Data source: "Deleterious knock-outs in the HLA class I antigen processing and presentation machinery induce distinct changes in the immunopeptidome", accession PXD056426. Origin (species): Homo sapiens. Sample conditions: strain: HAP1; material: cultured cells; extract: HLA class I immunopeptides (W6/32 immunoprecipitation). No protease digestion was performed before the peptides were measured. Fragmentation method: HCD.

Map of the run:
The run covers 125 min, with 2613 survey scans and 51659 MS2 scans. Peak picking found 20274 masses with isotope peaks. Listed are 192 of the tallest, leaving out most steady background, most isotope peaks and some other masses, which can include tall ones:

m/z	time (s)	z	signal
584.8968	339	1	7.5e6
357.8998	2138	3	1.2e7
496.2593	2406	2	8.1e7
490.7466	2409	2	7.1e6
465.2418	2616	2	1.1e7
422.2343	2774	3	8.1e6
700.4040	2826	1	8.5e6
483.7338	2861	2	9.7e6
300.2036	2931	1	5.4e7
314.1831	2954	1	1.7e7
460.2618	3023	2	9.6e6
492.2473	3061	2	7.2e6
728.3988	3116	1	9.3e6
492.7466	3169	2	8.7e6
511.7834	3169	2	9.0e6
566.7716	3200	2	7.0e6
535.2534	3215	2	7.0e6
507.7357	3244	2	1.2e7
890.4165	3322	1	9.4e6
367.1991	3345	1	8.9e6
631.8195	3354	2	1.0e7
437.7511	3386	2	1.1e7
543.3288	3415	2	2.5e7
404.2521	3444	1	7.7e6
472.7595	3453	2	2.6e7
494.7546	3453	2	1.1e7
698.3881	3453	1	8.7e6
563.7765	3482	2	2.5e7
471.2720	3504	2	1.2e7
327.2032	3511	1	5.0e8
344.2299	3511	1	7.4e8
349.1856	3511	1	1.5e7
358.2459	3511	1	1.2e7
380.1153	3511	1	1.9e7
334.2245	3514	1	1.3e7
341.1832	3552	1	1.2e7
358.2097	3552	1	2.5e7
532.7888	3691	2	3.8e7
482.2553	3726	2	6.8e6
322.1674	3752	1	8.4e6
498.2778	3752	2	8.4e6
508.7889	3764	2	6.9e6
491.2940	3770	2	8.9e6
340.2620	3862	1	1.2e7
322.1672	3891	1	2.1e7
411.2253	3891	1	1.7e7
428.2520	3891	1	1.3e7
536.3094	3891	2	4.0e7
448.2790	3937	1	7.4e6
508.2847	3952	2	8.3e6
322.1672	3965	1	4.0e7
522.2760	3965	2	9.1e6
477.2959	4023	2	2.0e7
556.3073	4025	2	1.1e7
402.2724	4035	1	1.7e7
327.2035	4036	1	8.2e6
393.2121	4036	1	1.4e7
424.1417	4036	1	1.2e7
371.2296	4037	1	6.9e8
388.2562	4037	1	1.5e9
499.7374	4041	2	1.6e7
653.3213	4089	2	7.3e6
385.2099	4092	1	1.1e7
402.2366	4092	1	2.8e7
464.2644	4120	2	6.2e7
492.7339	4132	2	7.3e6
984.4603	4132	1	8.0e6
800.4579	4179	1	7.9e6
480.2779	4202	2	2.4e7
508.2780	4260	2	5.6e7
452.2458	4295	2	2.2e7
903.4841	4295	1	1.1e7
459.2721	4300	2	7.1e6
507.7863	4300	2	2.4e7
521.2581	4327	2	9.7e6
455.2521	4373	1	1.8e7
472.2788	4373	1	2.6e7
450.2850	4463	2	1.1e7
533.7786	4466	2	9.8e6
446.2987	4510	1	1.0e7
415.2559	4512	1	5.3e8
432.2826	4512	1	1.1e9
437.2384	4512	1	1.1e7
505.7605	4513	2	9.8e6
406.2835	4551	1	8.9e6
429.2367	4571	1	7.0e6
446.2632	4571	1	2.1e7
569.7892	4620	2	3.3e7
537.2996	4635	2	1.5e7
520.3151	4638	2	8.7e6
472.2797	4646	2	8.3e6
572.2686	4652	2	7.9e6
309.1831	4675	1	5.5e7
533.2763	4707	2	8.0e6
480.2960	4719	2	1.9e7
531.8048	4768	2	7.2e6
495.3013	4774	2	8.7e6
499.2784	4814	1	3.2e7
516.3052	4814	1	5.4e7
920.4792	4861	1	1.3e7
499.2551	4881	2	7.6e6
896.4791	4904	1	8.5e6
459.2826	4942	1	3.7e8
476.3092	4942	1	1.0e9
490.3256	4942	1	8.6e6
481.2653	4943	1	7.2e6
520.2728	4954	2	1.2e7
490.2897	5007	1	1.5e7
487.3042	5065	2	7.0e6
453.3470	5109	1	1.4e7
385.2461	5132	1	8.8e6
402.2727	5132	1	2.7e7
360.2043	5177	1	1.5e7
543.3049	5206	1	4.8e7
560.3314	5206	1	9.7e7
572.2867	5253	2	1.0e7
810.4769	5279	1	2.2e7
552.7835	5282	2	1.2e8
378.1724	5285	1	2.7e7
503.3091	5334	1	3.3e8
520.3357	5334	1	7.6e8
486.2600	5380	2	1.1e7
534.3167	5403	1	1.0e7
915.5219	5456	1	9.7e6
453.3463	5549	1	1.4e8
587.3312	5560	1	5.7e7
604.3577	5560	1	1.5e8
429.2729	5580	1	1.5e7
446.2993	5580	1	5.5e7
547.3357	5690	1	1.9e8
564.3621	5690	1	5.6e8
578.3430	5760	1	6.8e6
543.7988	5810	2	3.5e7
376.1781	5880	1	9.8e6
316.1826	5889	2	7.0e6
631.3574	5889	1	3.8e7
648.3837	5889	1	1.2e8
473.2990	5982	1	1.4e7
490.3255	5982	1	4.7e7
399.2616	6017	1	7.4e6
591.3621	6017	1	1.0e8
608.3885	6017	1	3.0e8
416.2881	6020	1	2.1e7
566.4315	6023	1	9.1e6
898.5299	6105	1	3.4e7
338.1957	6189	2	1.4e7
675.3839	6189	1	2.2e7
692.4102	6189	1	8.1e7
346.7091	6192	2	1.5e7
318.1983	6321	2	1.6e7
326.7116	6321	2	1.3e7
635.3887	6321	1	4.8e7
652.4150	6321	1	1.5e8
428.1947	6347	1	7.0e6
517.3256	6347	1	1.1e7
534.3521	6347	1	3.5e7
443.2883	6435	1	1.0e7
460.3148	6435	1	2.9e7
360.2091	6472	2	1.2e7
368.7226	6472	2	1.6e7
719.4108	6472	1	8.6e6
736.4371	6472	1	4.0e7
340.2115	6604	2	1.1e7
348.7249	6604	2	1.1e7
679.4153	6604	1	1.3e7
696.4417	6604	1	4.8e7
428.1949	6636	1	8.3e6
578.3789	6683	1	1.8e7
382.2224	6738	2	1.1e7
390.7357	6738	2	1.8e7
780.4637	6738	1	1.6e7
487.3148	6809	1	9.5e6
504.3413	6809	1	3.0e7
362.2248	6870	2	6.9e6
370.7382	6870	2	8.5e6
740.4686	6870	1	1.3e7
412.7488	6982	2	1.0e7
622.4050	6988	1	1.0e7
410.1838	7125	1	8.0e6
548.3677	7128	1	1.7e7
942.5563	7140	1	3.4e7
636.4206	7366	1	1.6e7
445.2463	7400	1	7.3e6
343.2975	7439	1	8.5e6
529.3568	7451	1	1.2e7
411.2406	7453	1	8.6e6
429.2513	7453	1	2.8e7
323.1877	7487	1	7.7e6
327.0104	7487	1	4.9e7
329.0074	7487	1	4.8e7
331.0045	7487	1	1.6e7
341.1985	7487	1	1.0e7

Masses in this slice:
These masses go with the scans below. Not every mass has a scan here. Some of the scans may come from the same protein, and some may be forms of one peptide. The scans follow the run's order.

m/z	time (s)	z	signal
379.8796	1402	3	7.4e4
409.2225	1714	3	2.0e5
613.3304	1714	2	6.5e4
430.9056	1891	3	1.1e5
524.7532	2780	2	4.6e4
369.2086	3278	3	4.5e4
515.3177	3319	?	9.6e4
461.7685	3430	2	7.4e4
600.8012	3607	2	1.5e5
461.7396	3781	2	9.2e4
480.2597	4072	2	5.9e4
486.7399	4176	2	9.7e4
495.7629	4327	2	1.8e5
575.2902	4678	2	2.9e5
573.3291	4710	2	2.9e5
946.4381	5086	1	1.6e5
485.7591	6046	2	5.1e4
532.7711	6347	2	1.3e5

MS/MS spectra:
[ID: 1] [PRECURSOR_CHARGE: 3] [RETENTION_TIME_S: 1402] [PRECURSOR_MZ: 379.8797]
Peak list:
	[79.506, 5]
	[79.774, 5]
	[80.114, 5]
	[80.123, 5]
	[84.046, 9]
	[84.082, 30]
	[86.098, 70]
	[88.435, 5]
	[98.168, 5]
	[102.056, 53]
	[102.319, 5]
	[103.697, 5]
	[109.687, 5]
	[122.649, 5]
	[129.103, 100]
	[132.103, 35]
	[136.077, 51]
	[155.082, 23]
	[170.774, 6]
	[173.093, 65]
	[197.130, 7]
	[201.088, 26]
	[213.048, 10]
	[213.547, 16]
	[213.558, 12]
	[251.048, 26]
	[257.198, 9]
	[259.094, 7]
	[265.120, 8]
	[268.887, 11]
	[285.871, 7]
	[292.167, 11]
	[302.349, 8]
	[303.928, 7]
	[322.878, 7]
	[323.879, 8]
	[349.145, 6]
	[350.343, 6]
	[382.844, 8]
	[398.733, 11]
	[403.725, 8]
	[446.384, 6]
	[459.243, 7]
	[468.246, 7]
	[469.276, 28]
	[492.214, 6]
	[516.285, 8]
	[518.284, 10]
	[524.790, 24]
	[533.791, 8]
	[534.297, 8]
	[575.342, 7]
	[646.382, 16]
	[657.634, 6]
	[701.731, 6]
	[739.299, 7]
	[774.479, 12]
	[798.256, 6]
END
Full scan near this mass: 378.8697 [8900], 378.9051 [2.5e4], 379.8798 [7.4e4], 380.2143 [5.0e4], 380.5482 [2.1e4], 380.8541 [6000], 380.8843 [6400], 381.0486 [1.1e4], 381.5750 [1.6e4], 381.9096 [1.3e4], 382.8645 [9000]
Rank 1: AEYKKKEEL - 99%
Source protein: Structural maintenance of chromosomes protein 4 (SMC4, Q9NTJ3)
Peak annotations: 84.05 is imm E-H2O, 84.08 is imm K-NH3, 86.10 is imm L/I, 102.06 is imm E, 132.10 is y1, 136.08 is imm Y, 173.09 is a2, 201.09 is b2, 469.28 is y7++, 518.28 is y4, 524.79 is y8-H2O++, 533.79 is y8++, 534.30 is y8++ iso1, 646.38 is y5, 774.48 is y6

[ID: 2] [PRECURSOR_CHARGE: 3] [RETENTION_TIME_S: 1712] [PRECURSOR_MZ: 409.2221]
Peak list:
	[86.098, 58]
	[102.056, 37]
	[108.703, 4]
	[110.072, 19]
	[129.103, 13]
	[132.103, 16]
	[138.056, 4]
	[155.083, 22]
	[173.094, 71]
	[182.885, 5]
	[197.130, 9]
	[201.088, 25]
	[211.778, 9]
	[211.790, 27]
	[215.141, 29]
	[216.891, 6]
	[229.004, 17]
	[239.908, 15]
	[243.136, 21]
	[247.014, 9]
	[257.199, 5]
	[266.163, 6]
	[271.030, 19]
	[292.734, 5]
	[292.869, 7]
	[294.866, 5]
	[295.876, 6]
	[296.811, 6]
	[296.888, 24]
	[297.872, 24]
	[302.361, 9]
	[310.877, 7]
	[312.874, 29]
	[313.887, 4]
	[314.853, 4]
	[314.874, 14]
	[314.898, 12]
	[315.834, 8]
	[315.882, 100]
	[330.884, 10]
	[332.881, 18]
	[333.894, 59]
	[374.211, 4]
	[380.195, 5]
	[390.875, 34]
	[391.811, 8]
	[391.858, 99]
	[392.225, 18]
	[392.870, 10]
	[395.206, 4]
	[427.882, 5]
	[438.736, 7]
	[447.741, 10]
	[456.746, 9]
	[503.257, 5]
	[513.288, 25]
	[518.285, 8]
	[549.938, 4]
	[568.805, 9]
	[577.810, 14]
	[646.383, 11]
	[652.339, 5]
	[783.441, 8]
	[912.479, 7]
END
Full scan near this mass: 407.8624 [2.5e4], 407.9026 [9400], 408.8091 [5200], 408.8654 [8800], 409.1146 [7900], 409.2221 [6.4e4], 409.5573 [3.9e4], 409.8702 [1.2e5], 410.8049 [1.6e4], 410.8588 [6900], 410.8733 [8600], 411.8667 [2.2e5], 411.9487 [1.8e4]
Rank 1: AEIEHKKEEL - 99%
Source protein: Conserved oligomeric Golgi complex subunit 1 (COG1, Q8WTW3)
Peak annotations: 86.10 is imm L/I, 102.06 is imm E, 110.07 is imm H, 132.10 is y1, 173.09 is a2, 201.09 is b2, 243.14 is y2-H2O, 380.20 is internal IEH, 392.23 is y6++, 395.21 is internal EHK, 447.74 is y7-H2O++, 456.75 is y7++, 513.29 is y8++, 518.29 is y4, 568.81 is y9-H2O++, 577.81 is y9++, 646.38 is y5, 783.44 is y6, 912.48 is y7

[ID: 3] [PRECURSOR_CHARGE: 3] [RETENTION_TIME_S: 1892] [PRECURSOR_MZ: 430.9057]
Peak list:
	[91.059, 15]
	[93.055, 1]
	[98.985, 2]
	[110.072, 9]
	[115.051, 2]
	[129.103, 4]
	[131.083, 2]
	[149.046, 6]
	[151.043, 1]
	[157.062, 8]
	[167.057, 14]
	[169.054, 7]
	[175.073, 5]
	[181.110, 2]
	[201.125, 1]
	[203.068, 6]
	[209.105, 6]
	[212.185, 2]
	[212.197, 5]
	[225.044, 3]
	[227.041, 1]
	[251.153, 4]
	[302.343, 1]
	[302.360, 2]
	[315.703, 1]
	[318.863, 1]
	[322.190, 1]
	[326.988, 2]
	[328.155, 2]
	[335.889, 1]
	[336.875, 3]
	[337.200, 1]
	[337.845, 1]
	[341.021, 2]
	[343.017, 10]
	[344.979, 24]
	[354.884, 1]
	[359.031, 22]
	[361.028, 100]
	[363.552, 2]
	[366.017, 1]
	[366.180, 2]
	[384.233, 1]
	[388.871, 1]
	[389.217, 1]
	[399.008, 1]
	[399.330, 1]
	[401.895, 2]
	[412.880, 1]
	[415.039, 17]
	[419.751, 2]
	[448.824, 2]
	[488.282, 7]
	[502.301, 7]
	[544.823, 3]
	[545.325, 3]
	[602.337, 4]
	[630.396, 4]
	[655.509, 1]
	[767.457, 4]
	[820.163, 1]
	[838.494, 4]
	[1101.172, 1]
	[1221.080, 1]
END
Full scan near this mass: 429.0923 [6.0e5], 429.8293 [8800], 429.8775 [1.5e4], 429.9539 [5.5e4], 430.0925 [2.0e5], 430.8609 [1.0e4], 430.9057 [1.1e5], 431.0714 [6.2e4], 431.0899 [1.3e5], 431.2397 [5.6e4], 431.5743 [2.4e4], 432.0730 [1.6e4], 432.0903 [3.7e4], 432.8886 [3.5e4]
Rank 1: SDLHAHKLRVD - 99%
Source protein: Hemoglobin subunit alpha (HBA1, P69905) (or a close relative)
Peak annotations: 110.07 is imm H, 175.07 is a2, 203.07 is b2, 315.70 is y5++, 363.55 is y9+++, 384.23 is y6++, 389.22 is y3, 401.90 is y10+++, 419.75 is y7++, 488.28 is y8++, 502.30 is y4, 544.82 is y9++, 545.33 is y9++ iso1, 602.34 is y10++, 630.40 is y5, 767.46 is y6, 838.49 is y7

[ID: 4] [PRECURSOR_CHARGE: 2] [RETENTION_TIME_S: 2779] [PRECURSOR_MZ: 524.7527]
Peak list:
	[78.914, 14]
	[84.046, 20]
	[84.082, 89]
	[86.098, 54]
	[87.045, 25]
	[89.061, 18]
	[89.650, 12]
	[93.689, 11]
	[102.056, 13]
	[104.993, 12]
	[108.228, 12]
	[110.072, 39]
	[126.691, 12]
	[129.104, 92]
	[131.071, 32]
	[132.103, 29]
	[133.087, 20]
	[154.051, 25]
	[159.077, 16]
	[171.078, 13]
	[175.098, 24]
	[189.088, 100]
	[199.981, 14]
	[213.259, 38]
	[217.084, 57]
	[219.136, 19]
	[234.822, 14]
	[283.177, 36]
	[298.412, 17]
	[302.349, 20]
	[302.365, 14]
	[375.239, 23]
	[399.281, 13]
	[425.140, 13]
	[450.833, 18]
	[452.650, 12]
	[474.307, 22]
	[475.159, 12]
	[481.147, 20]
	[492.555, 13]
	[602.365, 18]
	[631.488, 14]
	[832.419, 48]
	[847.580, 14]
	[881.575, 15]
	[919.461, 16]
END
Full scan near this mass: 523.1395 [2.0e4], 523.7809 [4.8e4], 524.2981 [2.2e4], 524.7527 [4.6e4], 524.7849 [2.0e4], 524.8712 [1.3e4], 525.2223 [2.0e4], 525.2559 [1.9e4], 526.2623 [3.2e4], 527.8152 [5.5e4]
Rank 1: SEDDQVSRL - 99%
Source protein: UDP-glucose 6-dehydrogenase (UGDH, O60701)
Peak annotations: 84.05 is imm E-H2O, 86.10 is imm L/I, 102.06 is imm E, 132.10 is y1, 189.09 is a2, 217.08 is b2, 375.24 is y3, 474.31 is y4, 602.37 is y5, 832.42 is y7

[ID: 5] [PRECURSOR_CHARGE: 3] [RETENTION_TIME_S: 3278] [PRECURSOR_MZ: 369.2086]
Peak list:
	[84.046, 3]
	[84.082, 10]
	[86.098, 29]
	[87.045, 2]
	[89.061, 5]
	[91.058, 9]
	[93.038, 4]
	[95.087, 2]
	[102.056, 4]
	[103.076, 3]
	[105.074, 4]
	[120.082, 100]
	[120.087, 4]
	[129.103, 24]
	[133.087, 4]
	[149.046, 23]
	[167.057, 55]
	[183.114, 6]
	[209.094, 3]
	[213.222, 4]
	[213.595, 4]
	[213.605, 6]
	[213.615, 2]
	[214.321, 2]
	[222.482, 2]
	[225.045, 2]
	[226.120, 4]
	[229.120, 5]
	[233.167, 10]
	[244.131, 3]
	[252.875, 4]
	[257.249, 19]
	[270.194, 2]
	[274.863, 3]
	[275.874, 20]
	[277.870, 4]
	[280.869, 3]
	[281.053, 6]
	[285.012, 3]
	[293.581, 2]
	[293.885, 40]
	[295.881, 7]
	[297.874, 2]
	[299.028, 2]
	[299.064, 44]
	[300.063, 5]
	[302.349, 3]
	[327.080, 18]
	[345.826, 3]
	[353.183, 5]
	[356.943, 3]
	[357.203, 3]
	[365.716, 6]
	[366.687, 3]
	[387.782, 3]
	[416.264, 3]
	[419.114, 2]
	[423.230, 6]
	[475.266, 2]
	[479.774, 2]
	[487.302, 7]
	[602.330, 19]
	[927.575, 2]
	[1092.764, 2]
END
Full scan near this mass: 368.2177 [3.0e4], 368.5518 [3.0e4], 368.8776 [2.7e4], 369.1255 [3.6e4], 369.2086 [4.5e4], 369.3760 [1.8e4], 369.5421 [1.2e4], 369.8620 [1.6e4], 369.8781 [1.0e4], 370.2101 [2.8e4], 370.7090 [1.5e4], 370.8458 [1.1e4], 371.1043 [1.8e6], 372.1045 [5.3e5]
Rank 1: FLDKDAQRL - 99%
Source protein: Remodeling and spacing factor 1 (RSF1, Q96T23)
Peak annotations: 84.05 is imm Q-NH3, 84.08 is imm K-NH3, 86.10 is imm L/I, 120.08 is imm F, 233.17 is a2, 244.13 is b4-NH3++, 270.19 is y2-H2O, 357.20 is y6-NH3++, 365.72 is y6++, 416.26 is y3, 423.23 is y7++, 479.77 is y8++, 487.30 is y4, 602.33 is y5

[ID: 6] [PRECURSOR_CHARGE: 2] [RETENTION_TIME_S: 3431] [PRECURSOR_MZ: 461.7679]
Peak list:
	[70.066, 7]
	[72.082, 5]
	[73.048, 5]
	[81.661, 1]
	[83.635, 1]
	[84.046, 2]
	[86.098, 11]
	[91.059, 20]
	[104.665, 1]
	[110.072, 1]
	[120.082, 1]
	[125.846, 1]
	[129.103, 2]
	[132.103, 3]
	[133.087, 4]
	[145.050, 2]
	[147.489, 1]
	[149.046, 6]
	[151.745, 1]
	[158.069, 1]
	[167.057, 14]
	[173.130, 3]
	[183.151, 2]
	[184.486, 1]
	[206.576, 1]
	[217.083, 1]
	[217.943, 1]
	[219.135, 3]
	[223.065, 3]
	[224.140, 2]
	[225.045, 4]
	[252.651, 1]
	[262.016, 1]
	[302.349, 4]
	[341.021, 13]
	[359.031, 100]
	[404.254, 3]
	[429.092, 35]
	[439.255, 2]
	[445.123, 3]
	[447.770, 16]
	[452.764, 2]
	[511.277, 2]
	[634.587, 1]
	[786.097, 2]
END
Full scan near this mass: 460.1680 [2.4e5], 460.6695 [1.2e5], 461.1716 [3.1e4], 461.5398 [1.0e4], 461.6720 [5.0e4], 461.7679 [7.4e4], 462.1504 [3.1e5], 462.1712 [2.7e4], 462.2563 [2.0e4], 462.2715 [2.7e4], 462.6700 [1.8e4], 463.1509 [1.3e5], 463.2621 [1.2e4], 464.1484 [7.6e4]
Rank 1: none found

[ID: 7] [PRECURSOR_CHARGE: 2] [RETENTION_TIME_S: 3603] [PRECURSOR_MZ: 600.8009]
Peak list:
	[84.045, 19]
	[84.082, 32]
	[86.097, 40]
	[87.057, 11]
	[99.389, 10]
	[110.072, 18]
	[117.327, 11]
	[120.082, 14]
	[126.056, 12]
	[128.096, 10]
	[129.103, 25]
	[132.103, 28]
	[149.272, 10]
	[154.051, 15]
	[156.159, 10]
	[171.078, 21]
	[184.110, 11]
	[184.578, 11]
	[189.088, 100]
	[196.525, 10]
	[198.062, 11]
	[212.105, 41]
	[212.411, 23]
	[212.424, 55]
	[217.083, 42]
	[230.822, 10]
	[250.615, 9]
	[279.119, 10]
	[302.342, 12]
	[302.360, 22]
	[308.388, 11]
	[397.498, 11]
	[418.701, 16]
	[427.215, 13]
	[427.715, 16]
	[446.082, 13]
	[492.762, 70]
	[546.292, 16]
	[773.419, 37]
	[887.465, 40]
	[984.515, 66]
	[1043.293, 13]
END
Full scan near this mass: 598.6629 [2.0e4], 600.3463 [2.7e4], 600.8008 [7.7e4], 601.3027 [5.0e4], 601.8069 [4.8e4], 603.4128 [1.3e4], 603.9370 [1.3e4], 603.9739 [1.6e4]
Rank 1: SEPNNLREEL - 99%
Source protein: Band 4.1-like protein 5 (EPB41L5, Q9HCM4)
Peak annotations: 84.05 is imm E-H2O, 86.10 is imm L/I, 87.06 is imm N, 132.10 is y1, 184.11 is internal PN-CO, 189.09 is a2, 212.11 is internal PN, 217.08 is b2, 492.76 is y8++, 546.29 is y4, 773.42 is y6, 887.47 is y7, 984.52 is y8

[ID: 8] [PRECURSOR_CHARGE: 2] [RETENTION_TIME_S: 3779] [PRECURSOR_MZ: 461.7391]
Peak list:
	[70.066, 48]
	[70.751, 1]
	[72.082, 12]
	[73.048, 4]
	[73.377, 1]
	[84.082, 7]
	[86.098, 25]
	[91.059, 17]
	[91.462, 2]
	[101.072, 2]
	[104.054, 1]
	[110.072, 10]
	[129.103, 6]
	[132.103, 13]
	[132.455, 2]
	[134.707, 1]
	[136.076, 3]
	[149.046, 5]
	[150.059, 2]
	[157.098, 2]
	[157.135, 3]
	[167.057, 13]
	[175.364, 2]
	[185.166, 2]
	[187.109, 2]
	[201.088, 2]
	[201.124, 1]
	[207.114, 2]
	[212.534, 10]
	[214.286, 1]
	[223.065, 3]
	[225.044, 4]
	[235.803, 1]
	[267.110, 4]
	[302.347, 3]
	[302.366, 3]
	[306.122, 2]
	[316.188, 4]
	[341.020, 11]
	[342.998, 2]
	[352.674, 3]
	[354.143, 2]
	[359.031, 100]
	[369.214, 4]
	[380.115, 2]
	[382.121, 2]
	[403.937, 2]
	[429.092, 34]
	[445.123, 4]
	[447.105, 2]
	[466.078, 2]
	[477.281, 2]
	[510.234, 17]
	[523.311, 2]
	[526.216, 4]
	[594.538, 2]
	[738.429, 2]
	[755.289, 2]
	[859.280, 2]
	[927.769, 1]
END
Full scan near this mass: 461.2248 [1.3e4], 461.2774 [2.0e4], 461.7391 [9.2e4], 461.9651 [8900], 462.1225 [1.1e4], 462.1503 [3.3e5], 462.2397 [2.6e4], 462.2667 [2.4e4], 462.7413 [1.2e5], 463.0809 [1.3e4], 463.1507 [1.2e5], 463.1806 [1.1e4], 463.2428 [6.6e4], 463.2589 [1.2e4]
Rank 1: HESVGPPSL - 98%
Source protein: Rho GTPase-activating protein 21 (ARHGAP21, Q5T5U3)
Peak annotations: 70.07 is imm P, 72.08 is imm V, 86.10 is imm L/I, 110.07 is imm H, 132.10 is y1, 201.12 is y2-H2O, 267.11 is b2, 316.19 is y3, 352.67 is b7++, 354.14 is b3, 510.23 is b5

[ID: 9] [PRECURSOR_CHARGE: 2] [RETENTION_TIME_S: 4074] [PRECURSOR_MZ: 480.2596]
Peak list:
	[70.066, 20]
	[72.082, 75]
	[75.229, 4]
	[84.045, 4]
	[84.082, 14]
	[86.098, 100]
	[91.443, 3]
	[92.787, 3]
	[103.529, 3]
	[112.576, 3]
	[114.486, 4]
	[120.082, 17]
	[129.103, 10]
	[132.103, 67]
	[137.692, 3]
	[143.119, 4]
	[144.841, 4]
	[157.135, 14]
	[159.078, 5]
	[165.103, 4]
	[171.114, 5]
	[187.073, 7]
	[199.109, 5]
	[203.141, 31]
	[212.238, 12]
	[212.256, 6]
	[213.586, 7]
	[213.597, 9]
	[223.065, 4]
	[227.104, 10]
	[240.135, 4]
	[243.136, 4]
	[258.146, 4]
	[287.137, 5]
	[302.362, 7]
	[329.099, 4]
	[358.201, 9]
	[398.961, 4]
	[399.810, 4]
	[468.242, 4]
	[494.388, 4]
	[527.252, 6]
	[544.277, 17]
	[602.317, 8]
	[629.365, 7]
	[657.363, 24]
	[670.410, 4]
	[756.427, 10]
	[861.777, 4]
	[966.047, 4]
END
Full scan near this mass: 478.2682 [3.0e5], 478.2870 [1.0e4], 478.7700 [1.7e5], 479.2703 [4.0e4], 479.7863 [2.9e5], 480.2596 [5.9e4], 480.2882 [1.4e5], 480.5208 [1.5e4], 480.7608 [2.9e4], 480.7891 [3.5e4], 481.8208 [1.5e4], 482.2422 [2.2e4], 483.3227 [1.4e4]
Rank 1: none found

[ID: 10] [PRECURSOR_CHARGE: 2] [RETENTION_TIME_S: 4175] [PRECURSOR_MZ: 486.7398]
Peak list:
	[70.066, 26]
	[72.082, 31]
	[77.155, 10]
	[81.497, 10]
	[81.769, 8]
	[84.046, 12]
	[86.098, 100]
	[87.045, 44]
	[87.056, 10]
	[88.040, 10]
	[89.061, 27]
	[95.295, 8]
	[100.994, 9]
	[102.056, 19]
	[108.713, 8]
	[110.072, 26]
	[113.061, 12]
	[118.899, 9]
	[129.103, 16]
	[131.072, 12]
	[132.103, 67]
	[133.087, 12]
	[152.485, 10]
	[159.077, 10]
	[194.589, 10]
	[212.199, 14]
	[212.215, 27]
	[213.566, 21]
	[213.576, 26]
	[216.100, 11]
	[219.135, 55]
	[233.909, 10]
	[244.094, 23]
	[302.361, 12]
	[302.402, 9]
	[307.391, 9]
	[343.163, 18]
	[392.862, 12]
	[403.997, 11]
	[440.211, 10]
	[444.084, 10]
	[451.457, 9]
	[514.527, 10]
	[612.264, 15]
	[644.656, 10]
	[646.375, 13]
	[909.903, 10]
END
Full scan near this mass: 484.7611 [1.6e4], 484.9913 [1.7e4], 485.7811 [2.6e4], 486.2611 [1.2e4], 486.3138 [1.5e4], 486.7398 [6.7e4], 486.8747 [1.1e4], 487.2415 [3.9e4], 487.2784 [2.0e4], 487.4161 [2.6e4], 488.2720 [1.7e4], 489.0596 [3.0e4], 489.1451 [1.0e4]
Rank 1: NEVGPDAASL - 85%
Source protein: ATP-binding cassette sub-family C member 5 (ABCC5, O15440)
Peak annotations: 70.07 is imm P, 72.08 is imm V, 84.05 is imm E-H2O, 86.10 is imm L/I, 87.06 is a1, 88.04 is imm D, 102.06 is imm E, 132.10 is y1, 159.08 is internal AS, 216.10 is a2, 219.14 is y2, 244.09 is b2, 343.16 is b3, 612.26 is b6

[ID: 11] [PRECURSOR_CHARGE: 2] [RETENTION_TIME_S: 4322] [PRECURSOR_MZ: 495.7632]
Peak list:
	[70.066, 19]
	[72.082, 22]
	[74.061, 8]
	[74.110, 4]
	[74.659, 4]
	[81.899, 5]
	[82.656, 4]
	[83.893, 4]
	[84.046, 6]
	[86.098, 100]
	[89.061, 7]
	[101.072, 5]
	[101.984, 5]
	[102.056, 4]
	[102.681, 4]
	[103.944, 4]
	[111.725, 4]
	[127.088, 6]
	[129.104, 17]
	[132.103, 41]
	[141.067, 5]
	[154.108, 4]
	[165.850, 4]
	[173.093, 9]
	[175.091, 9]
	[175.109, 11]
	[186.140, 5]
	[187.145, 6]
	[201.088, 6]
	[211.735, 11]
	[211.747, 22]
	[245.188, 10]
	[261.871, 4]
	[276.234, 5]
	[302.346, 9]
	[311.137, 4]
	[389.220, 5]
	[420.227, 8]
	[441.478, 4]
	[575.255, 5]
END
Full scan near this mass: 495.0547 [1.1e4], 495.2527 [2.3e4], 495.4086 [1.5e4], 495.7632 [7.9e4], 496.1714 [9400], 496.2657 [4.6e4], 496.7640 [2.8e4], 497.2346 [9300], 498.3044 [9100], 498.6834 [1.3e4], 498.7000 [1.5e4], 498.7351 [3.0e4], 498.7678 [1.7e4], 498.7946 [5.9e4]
Rank 1: no peptide assigned

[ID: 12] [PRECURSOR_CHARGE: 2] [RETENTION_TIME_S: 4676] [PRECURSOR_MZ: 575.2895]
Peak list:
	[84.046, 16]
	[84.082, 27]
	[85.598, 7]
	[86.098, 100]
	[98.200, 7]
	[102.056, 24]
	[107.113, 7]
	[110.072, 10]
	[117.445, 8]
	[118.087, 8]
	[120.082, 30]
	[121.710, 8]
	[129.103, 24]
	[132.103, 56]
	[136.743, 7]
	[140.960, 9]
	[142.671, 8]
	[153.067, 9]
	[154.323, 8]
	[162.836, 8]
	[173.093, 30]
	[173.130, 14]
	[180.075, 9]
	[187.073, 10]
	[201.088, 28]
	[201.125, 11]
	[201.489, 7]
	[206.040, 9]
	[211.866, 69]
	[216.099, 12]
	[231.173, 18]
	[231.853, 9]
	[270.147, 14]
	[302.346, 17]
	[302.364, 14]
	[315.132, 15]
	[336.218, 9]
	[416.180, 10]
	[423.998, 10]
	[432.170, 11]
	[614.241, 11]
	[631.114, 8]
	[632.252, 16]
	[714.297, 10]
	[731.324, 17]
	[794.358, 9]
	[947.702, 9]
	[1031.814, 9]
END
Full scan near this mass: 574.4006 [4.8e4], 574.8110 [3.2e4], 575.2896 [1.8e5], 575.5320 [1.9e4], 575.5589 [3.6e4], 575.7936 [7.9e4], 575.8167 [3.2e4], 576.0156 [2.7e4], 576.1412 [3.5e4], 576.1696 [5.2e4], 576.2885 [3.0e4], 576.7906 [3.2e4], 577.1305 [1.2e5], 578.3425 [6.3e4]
Rank 1: AENTSEVSTVL - 99%
Source protein: Serine/threonine-protein kinase N1 (PKN1, Q16512)
Peak annotations: 84.05 is imm E-H2O, 86.10 is imm L/I, 102.06 is imm E, 132.10 is y1, 173.09 is a2, 201.09 is b2, 231.17 is y2, 315.13 is b3, 416.18 is b4, 614.24 is b6-H2O, 632.25 is b6, 714.30 is b7-NH3, 731.32 is b7

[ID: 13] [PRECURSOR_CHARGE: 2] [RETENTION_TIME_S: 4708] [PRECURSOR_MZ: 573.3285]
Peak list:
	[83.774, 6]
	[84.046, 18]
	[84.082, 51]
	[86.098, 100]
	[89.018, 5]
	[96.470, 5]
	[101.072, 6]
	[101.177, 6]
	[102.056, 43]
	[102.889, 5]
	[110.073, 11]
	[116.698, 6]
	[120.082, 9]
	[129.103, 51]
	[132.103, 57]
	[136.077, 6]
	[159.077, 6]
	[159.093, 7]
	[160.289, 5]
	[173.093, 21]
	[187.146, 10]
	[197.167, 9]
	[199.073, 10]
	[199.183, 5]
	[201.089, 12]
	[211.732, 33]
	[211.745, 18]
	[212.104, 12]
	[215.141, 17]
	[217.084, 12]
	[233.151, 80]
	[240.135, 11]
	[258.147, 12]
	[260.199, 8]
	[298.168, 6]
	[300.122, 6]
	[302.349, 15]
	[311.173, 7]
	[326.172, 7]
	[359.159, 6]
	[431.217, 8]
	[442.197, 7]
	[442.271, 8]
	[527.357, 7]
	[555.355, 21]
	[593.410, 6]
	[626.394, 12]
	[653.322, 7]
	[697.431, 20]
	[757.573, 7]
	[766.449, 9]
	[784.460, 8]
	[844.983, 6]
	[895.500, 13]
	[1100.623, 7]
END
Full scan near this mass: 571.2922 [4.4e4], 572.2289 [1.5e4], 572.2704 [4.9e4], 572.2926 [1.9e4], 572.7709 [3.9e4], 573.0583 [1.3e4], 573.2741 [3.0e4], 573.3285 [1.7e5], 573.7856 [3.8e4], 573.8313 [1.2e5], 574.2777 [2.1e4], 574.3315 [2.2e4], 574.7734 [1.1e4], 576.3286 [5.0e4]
Rank 1: KEALIAASETL - 99%
Source protein: Structural maintenance of chromosomes protein 4 (SMC4, Q9NTJ3)
Peak annotations: 84.05 is imm E-H2O, 84.08 is imm K-NH3, 86.10 is imm L/I, 102.06 is imm E, 132.10 is y1, 159.08 is internal AS, 173.09 is internal EA-CO, 199.07 is internal SE-H2O, 201.09 is internal EA, 215.14 is y2-H2O, 217.08 is internal SE, 233.15 is y2, 240.14 is b2-H2O, 258.15 is b2, 311.17 is b3-H2O, 359.16 is internal AASE, 431.22 is y4-H2O, 442.27 is b4, 527.36 is a5, 555.36 is b5, 626.39 is b6, 697.43 is b7, 766.45 is b8-H2O, 784.46 is b8, 895.50 is b9-H2O

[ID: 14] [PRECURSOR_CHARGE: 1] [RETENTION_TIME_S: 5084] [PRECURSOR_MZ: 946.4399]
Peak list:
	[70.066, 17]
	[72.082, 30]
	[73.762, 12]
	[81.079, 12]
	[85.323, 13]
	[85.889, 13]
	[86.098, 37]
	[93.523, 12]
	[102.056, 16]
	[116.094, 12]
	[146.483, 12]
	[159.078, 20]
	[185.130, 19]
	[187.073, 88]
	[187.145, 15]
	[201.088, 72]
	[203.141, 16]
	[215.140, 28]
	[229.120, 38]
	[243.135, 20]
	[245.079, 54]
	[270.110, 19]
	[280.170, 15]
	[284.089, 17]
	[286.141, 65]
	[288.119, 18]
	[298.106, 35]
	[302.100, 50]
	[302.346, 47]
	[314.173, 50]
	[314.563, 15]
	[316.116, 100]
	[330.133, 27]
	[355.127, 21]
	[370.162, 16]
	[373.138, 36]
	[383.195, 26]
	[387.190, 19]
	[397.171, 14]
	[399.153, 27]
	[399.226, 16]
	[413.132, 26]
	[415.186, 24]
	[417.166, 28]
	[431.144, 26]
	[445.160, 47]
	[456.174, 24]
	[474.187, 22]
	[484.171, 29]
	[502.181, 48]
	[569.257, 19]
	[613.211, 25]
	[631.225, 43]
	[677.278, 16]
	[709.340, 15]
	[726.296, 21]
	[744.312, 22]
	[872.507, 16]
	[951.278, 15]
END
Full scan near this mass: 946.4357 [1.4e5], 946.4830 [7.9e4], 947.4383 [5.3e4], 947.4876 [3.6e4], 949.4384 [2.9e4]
Rank 1: GEDEAELAL - 99%
Source protein: Microtubule-associated protein 1S (MAP1S, Q66K74)
Peak annotations: 86.10 is imm L/I, 102.06 is imm E, 159.08 is a2, 185.13 is y2-H2O, 187.07 is b2, 203.14 is y2, 298.11 is internal DEA-H2O, 302.10 is b3, 314.17 is internal AEL, 316.12 is internal DEA, 330.13 is internal EAE, 413.13 is b4-H2O, 431.14 is b4, 445.16 is internal EDEA, 474.19 is a5, 484.17 is b5-H2O, 502.18 is b5, 613.21 is b6-H2O, 631.23 is b6, 726.30 is b7-H2O, 744.31 is b7

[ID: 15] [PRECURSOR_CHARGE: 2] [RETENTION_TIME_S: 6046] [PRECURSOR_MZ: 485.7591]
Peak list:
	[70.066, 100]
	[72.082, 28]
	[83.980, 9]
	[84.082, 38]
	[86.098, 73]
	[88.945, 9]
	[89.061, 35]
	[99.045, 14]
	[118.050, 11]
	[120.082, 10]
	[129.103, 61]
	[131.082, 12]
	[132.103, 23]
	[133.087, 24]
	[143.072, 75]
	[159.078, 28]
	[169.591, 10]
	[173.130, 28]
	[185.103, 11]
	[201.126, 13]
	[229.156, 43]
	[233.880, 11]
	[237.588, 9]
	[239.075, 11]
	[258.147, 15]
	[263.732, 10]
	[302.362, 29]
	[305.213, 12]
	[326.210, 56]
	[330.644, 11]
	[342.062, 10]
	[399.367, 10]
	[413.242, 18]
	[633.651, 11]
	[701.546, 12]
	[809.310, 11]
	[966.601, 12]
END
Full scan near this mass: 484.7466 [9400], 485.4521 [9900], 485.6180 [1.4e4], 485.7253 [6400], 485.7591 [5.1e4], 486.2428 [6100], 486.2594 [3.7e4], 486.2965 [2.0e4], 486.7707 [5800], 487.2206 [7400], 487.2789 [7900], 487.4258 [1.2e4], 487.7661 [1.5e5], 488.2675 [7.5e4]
Rank 1: SAVWNSPPL - 99%
Source protein: Inner centromere protein (INCENP, Q9NQS7)
Peak annotations: 70.07 is imm P, 72.08 is imm V, 86.10 is imm L/I, 131.08 is a2, 132.10 is y1, 159.08 is b2, 229.16 is y2, 258.15 is b3, 326.21 is y3, 413.24 is y4

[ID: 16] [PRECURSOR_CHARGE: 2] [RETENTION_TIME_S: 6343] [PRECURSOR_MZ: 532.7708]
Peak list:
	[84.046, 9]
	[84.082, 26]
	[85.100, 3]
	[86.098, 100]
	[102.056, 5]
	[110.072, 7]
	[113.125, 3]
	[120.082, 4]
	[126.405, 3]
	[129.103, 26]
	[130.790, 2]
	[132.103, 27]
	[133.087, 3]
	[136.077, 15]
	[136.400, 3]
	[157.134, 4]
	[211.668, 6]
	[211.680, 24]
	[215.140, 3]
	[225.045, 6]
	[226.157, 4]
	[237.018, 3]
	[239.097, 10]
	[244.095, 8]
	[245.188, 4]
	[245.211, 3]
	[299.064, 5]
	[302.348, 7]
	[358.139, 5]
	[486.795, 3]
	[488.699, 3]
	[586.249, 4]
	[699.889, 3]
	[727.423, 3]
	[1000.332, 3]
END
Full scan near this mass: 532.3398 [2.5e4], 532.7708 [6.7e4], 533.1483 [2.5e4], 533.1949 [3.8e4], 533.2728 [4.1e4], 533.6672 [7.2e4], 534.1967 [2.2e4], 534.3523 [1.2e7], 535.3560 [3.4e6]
Rank 1: NENLDYAIL - 98%
Source protein: Serine protease FAM111B (FAM111B, Q6SJ93)
Peak annotations: 84.05 is imm E-H2O, 86.10 is imm L/I, 102.06 is imm E, 132.10 is y1, 136.08 is imm Y, 244.10 is b2, 245.19 is y2, 358.14 is b3, 586.25 is b5

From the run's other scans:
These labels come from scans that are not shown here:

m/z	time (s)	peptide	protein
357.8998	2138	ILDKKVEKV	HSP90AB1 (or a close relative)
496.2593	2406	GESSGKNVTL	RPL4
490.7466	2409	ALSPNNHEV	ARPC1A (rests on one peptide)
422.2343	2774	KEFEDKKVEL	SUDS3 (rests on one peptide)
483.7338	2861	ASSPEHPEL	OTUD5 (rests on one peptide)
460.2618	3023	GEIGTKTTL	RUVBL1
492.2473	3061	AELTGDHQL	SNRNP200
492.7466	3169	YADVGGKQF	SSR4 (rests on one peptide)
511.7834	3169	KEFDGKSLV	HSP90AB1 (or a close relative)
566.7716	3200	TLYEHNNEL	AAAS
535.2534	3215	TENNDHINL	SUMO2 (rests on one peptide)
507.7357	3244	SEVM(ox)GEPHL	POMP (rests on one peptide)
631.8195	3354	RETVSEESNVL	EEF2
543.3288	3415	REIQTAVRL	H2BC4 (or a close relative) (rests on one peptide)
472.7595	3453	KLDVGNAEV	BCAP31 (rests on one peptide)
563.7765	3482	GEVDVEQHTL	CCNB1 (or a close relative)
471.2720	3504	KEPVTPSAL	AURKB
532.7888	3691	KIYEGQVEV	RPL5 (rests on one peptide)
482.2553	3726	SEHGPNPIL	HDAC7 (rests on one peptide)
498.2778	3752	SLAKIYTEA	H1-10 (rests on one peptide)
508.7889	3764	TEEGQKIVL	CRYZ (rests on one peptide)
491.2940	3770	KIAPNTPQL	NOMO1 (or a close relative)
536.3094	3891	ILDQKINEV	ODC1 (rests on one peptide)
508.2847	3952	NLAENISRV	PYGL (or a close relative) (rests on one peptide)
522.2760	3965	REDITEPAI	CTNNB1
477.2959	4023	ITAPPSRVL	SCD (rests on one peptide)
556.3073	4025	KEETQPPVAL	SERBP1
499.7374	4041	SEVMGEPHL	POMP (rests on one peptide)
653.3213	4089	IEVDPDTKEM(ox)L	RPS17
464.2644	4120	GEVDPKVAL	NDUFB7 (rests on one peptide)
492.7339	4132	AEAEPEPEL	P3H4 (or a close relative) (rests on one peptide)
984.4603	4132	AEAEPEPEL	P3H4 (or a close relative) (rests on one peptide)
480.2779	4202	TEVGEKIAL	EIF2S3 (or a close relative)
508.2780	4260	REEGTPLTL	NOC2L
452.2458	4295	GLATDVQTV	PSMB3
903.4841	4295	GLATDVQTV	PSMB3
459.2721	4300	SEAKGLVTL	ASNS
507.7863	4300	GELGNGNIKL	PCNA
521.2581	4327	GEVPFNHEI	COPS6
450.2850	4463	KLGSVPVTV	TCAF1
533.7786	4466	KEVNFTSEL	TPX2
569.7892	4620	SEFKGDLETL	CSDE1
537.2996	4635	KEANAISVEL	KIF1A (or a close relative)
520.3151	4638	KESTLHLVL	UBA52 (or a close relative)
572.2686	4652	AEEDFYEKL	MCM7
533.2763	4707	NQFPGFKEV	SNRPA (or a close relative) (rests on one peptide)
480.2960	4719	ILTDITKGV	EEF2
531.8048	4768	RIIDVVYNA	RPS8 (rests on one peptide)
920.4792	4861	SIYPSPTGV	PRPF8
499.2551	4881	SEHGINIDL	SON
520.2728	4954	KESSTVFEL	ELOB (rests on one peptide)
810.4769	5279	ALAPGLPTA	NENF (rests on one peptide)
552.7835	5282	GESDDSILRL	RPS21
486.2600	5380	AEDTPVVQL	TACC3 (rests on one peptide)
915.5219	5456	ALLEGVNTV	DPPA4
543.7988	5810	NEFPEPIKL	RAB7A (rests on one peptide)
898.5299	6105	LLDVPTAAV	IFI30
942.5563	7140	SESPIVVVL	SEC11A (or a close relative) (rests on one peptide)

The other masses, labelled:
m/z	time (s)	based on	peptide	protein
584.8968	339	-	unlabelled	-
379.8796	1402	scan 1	AEYKKKEEL	SMC4
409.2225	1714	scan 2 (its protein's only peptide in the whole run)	AEIEHKKEEL	COG1 (rests on one peptide)
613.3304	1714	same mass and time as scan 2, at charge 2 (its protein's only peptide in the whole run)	AEIEHKKEEL	COG1 (rests on one peptide)
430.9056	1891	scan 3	SDLHAHKLRVD	HBA1 (or a close relative)
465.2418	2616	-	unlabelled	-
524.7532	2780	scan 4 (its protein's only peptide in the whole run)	SEDDQVSRL	UGDH (rests on one peptide)
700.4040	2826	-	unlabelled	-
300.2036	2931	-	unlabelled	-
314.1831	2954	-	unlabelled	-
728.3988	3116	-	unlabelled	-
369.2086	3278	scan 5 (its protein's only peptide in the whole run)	FLDKDAQRL	RSF1 (rests on one peptide)
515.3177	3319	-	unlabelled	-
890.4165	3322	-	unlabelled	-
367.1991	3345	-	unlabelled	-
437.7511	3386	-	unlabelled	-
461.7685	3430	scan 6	unlabelled	-
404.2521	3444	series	likely an ethoxylated polymer, in a series with steps of C2H4O	-
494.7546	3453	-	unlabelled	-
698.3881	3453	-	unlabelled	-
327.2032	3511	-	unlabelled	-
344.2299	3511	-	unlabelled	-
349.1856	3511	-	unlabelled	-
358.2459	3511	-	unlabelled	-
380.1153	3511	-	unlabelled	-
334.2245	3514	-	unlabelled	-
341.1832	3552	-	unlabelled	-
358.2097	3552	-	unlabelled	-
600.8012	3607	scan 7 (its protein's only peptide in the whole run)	SEPNNLREEL	EPB41L5 (rests on one peptide)
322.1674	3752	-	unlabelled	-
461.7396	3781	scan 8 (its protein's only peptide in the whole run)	HESVGPPSL	ARHGAP21 (rests on one peptide)
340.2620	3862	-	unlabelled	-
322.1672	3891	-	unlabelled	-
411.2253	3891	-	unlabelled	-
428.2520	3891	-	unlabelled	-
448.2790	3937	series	likely an ethoxylated polymer, in a series with steps of C2H4O	-
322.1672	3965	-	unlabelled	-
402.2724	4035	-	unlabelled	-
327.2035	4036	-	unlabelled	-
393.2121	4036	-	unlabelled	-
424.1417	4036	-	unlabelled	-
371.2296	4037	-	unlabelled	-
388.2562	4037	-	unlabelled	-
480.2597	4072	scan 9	unlabelled	-
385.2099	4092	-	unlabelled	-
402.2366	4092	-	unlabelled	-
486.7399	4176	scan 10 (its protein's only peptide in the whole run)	NEVGPDAASL	ABCC5 (rests on one peptide)
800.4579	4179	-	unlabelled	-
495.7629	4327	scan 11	unlabelled	-
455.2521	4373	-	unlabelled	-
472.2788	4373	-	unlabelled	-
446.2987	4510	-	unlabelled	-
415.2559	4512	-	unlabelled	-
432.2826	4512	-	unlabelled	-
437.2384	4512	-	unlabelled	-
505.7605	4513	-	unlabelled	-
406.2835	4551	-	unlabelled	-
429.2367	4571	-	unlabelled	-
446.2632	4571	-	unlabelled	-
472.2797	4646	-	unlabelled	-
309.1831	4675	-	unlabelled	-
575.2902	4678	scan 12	AENTSEVSTVL	PKN1
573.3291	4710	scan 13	KEALIAASETL	SMC4
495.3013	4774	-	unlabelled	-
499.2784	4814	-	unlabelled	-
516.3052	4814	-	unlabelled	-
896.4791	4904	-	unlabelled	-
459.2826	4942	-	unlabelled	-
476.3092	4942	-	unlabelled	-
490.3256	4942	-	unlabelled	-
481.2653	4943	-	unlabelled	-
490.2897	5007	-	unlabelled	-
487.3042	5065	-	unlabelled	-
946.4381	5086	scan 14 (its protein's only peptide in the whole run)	GEDEAELAL	MAP1S (rests on one peptide)
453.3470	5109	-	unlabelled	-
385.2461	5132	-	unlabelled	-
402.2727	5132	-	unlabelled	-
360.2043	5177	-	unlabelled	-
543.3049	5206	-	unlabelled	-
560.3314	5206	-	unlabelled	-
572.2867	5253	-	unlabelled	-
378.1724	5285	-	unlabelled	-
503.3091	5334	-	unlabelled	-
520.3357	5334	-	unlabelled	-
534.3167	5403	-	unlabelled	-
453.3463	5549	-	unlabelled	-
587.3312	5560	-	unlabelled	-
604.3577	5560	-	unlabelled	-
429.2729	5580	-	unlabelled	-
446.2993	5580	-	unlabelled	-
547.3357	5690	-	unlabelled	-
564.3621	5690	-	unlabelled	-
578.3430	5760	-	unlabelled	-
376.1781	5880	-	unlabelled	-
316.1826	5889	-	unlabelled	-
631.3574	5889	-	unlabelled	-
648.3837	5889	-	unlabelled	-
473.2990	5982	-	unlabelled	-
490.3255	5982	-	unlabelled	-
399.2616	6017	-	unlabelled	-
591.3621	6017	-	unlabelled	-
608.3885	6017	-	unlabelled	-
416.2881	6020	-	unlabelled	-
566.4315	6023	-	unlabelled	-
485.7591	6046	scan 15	SAVWNSPPL	INCENP
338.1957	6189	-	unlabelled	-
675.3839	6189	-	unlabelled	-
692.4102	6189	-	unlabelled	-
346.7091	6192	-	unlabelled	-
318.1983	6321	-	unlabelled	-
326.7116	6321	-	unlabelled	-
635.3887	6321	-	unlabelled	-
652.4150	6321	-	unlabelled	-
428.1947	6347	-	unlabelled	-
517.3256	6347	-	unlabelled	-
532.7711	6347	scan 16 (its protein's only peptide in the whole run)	NENLDYAIL	FAM111B (rests on one peptide)
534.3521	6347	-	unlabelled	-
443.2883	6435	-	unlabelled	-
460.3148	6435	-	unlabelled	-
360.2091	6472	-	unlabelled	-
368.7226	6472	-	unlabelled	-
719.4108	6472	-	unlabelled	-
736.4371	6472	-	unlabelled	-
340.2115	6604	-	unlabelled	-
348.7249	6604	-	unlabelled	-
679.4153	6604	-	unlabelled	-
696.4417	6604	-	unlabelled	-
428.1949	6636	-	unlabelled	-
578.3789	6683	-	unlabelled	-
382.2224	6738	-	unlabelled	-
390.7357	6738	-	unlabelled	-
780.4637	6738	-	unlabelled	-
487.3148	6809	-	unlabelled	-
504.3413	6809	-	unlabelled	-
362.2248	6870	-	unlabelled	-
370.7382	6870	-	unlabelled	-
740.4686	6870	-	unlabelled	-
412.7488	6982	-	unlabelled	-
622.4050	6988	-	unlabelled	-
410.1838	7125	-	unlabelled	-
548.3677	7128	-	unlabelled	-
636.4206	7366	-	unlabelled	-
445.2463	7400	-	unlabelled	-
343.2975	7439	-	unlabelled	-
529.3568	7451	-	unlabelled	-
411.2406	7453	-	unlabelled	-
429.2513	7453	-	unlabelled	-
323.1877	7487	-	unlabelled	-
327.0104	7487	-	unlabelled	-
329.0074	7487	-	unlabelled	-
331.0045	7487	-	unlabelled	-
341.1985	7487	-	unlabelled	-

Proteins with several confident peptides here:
- Scans 1 and 13: 2 peptides of Structural maintenance of chromosomes protein 4 (SMC4, Q9NTJ3). These scans cover residues 524-534 and 1094-1102 of its 1288 residues.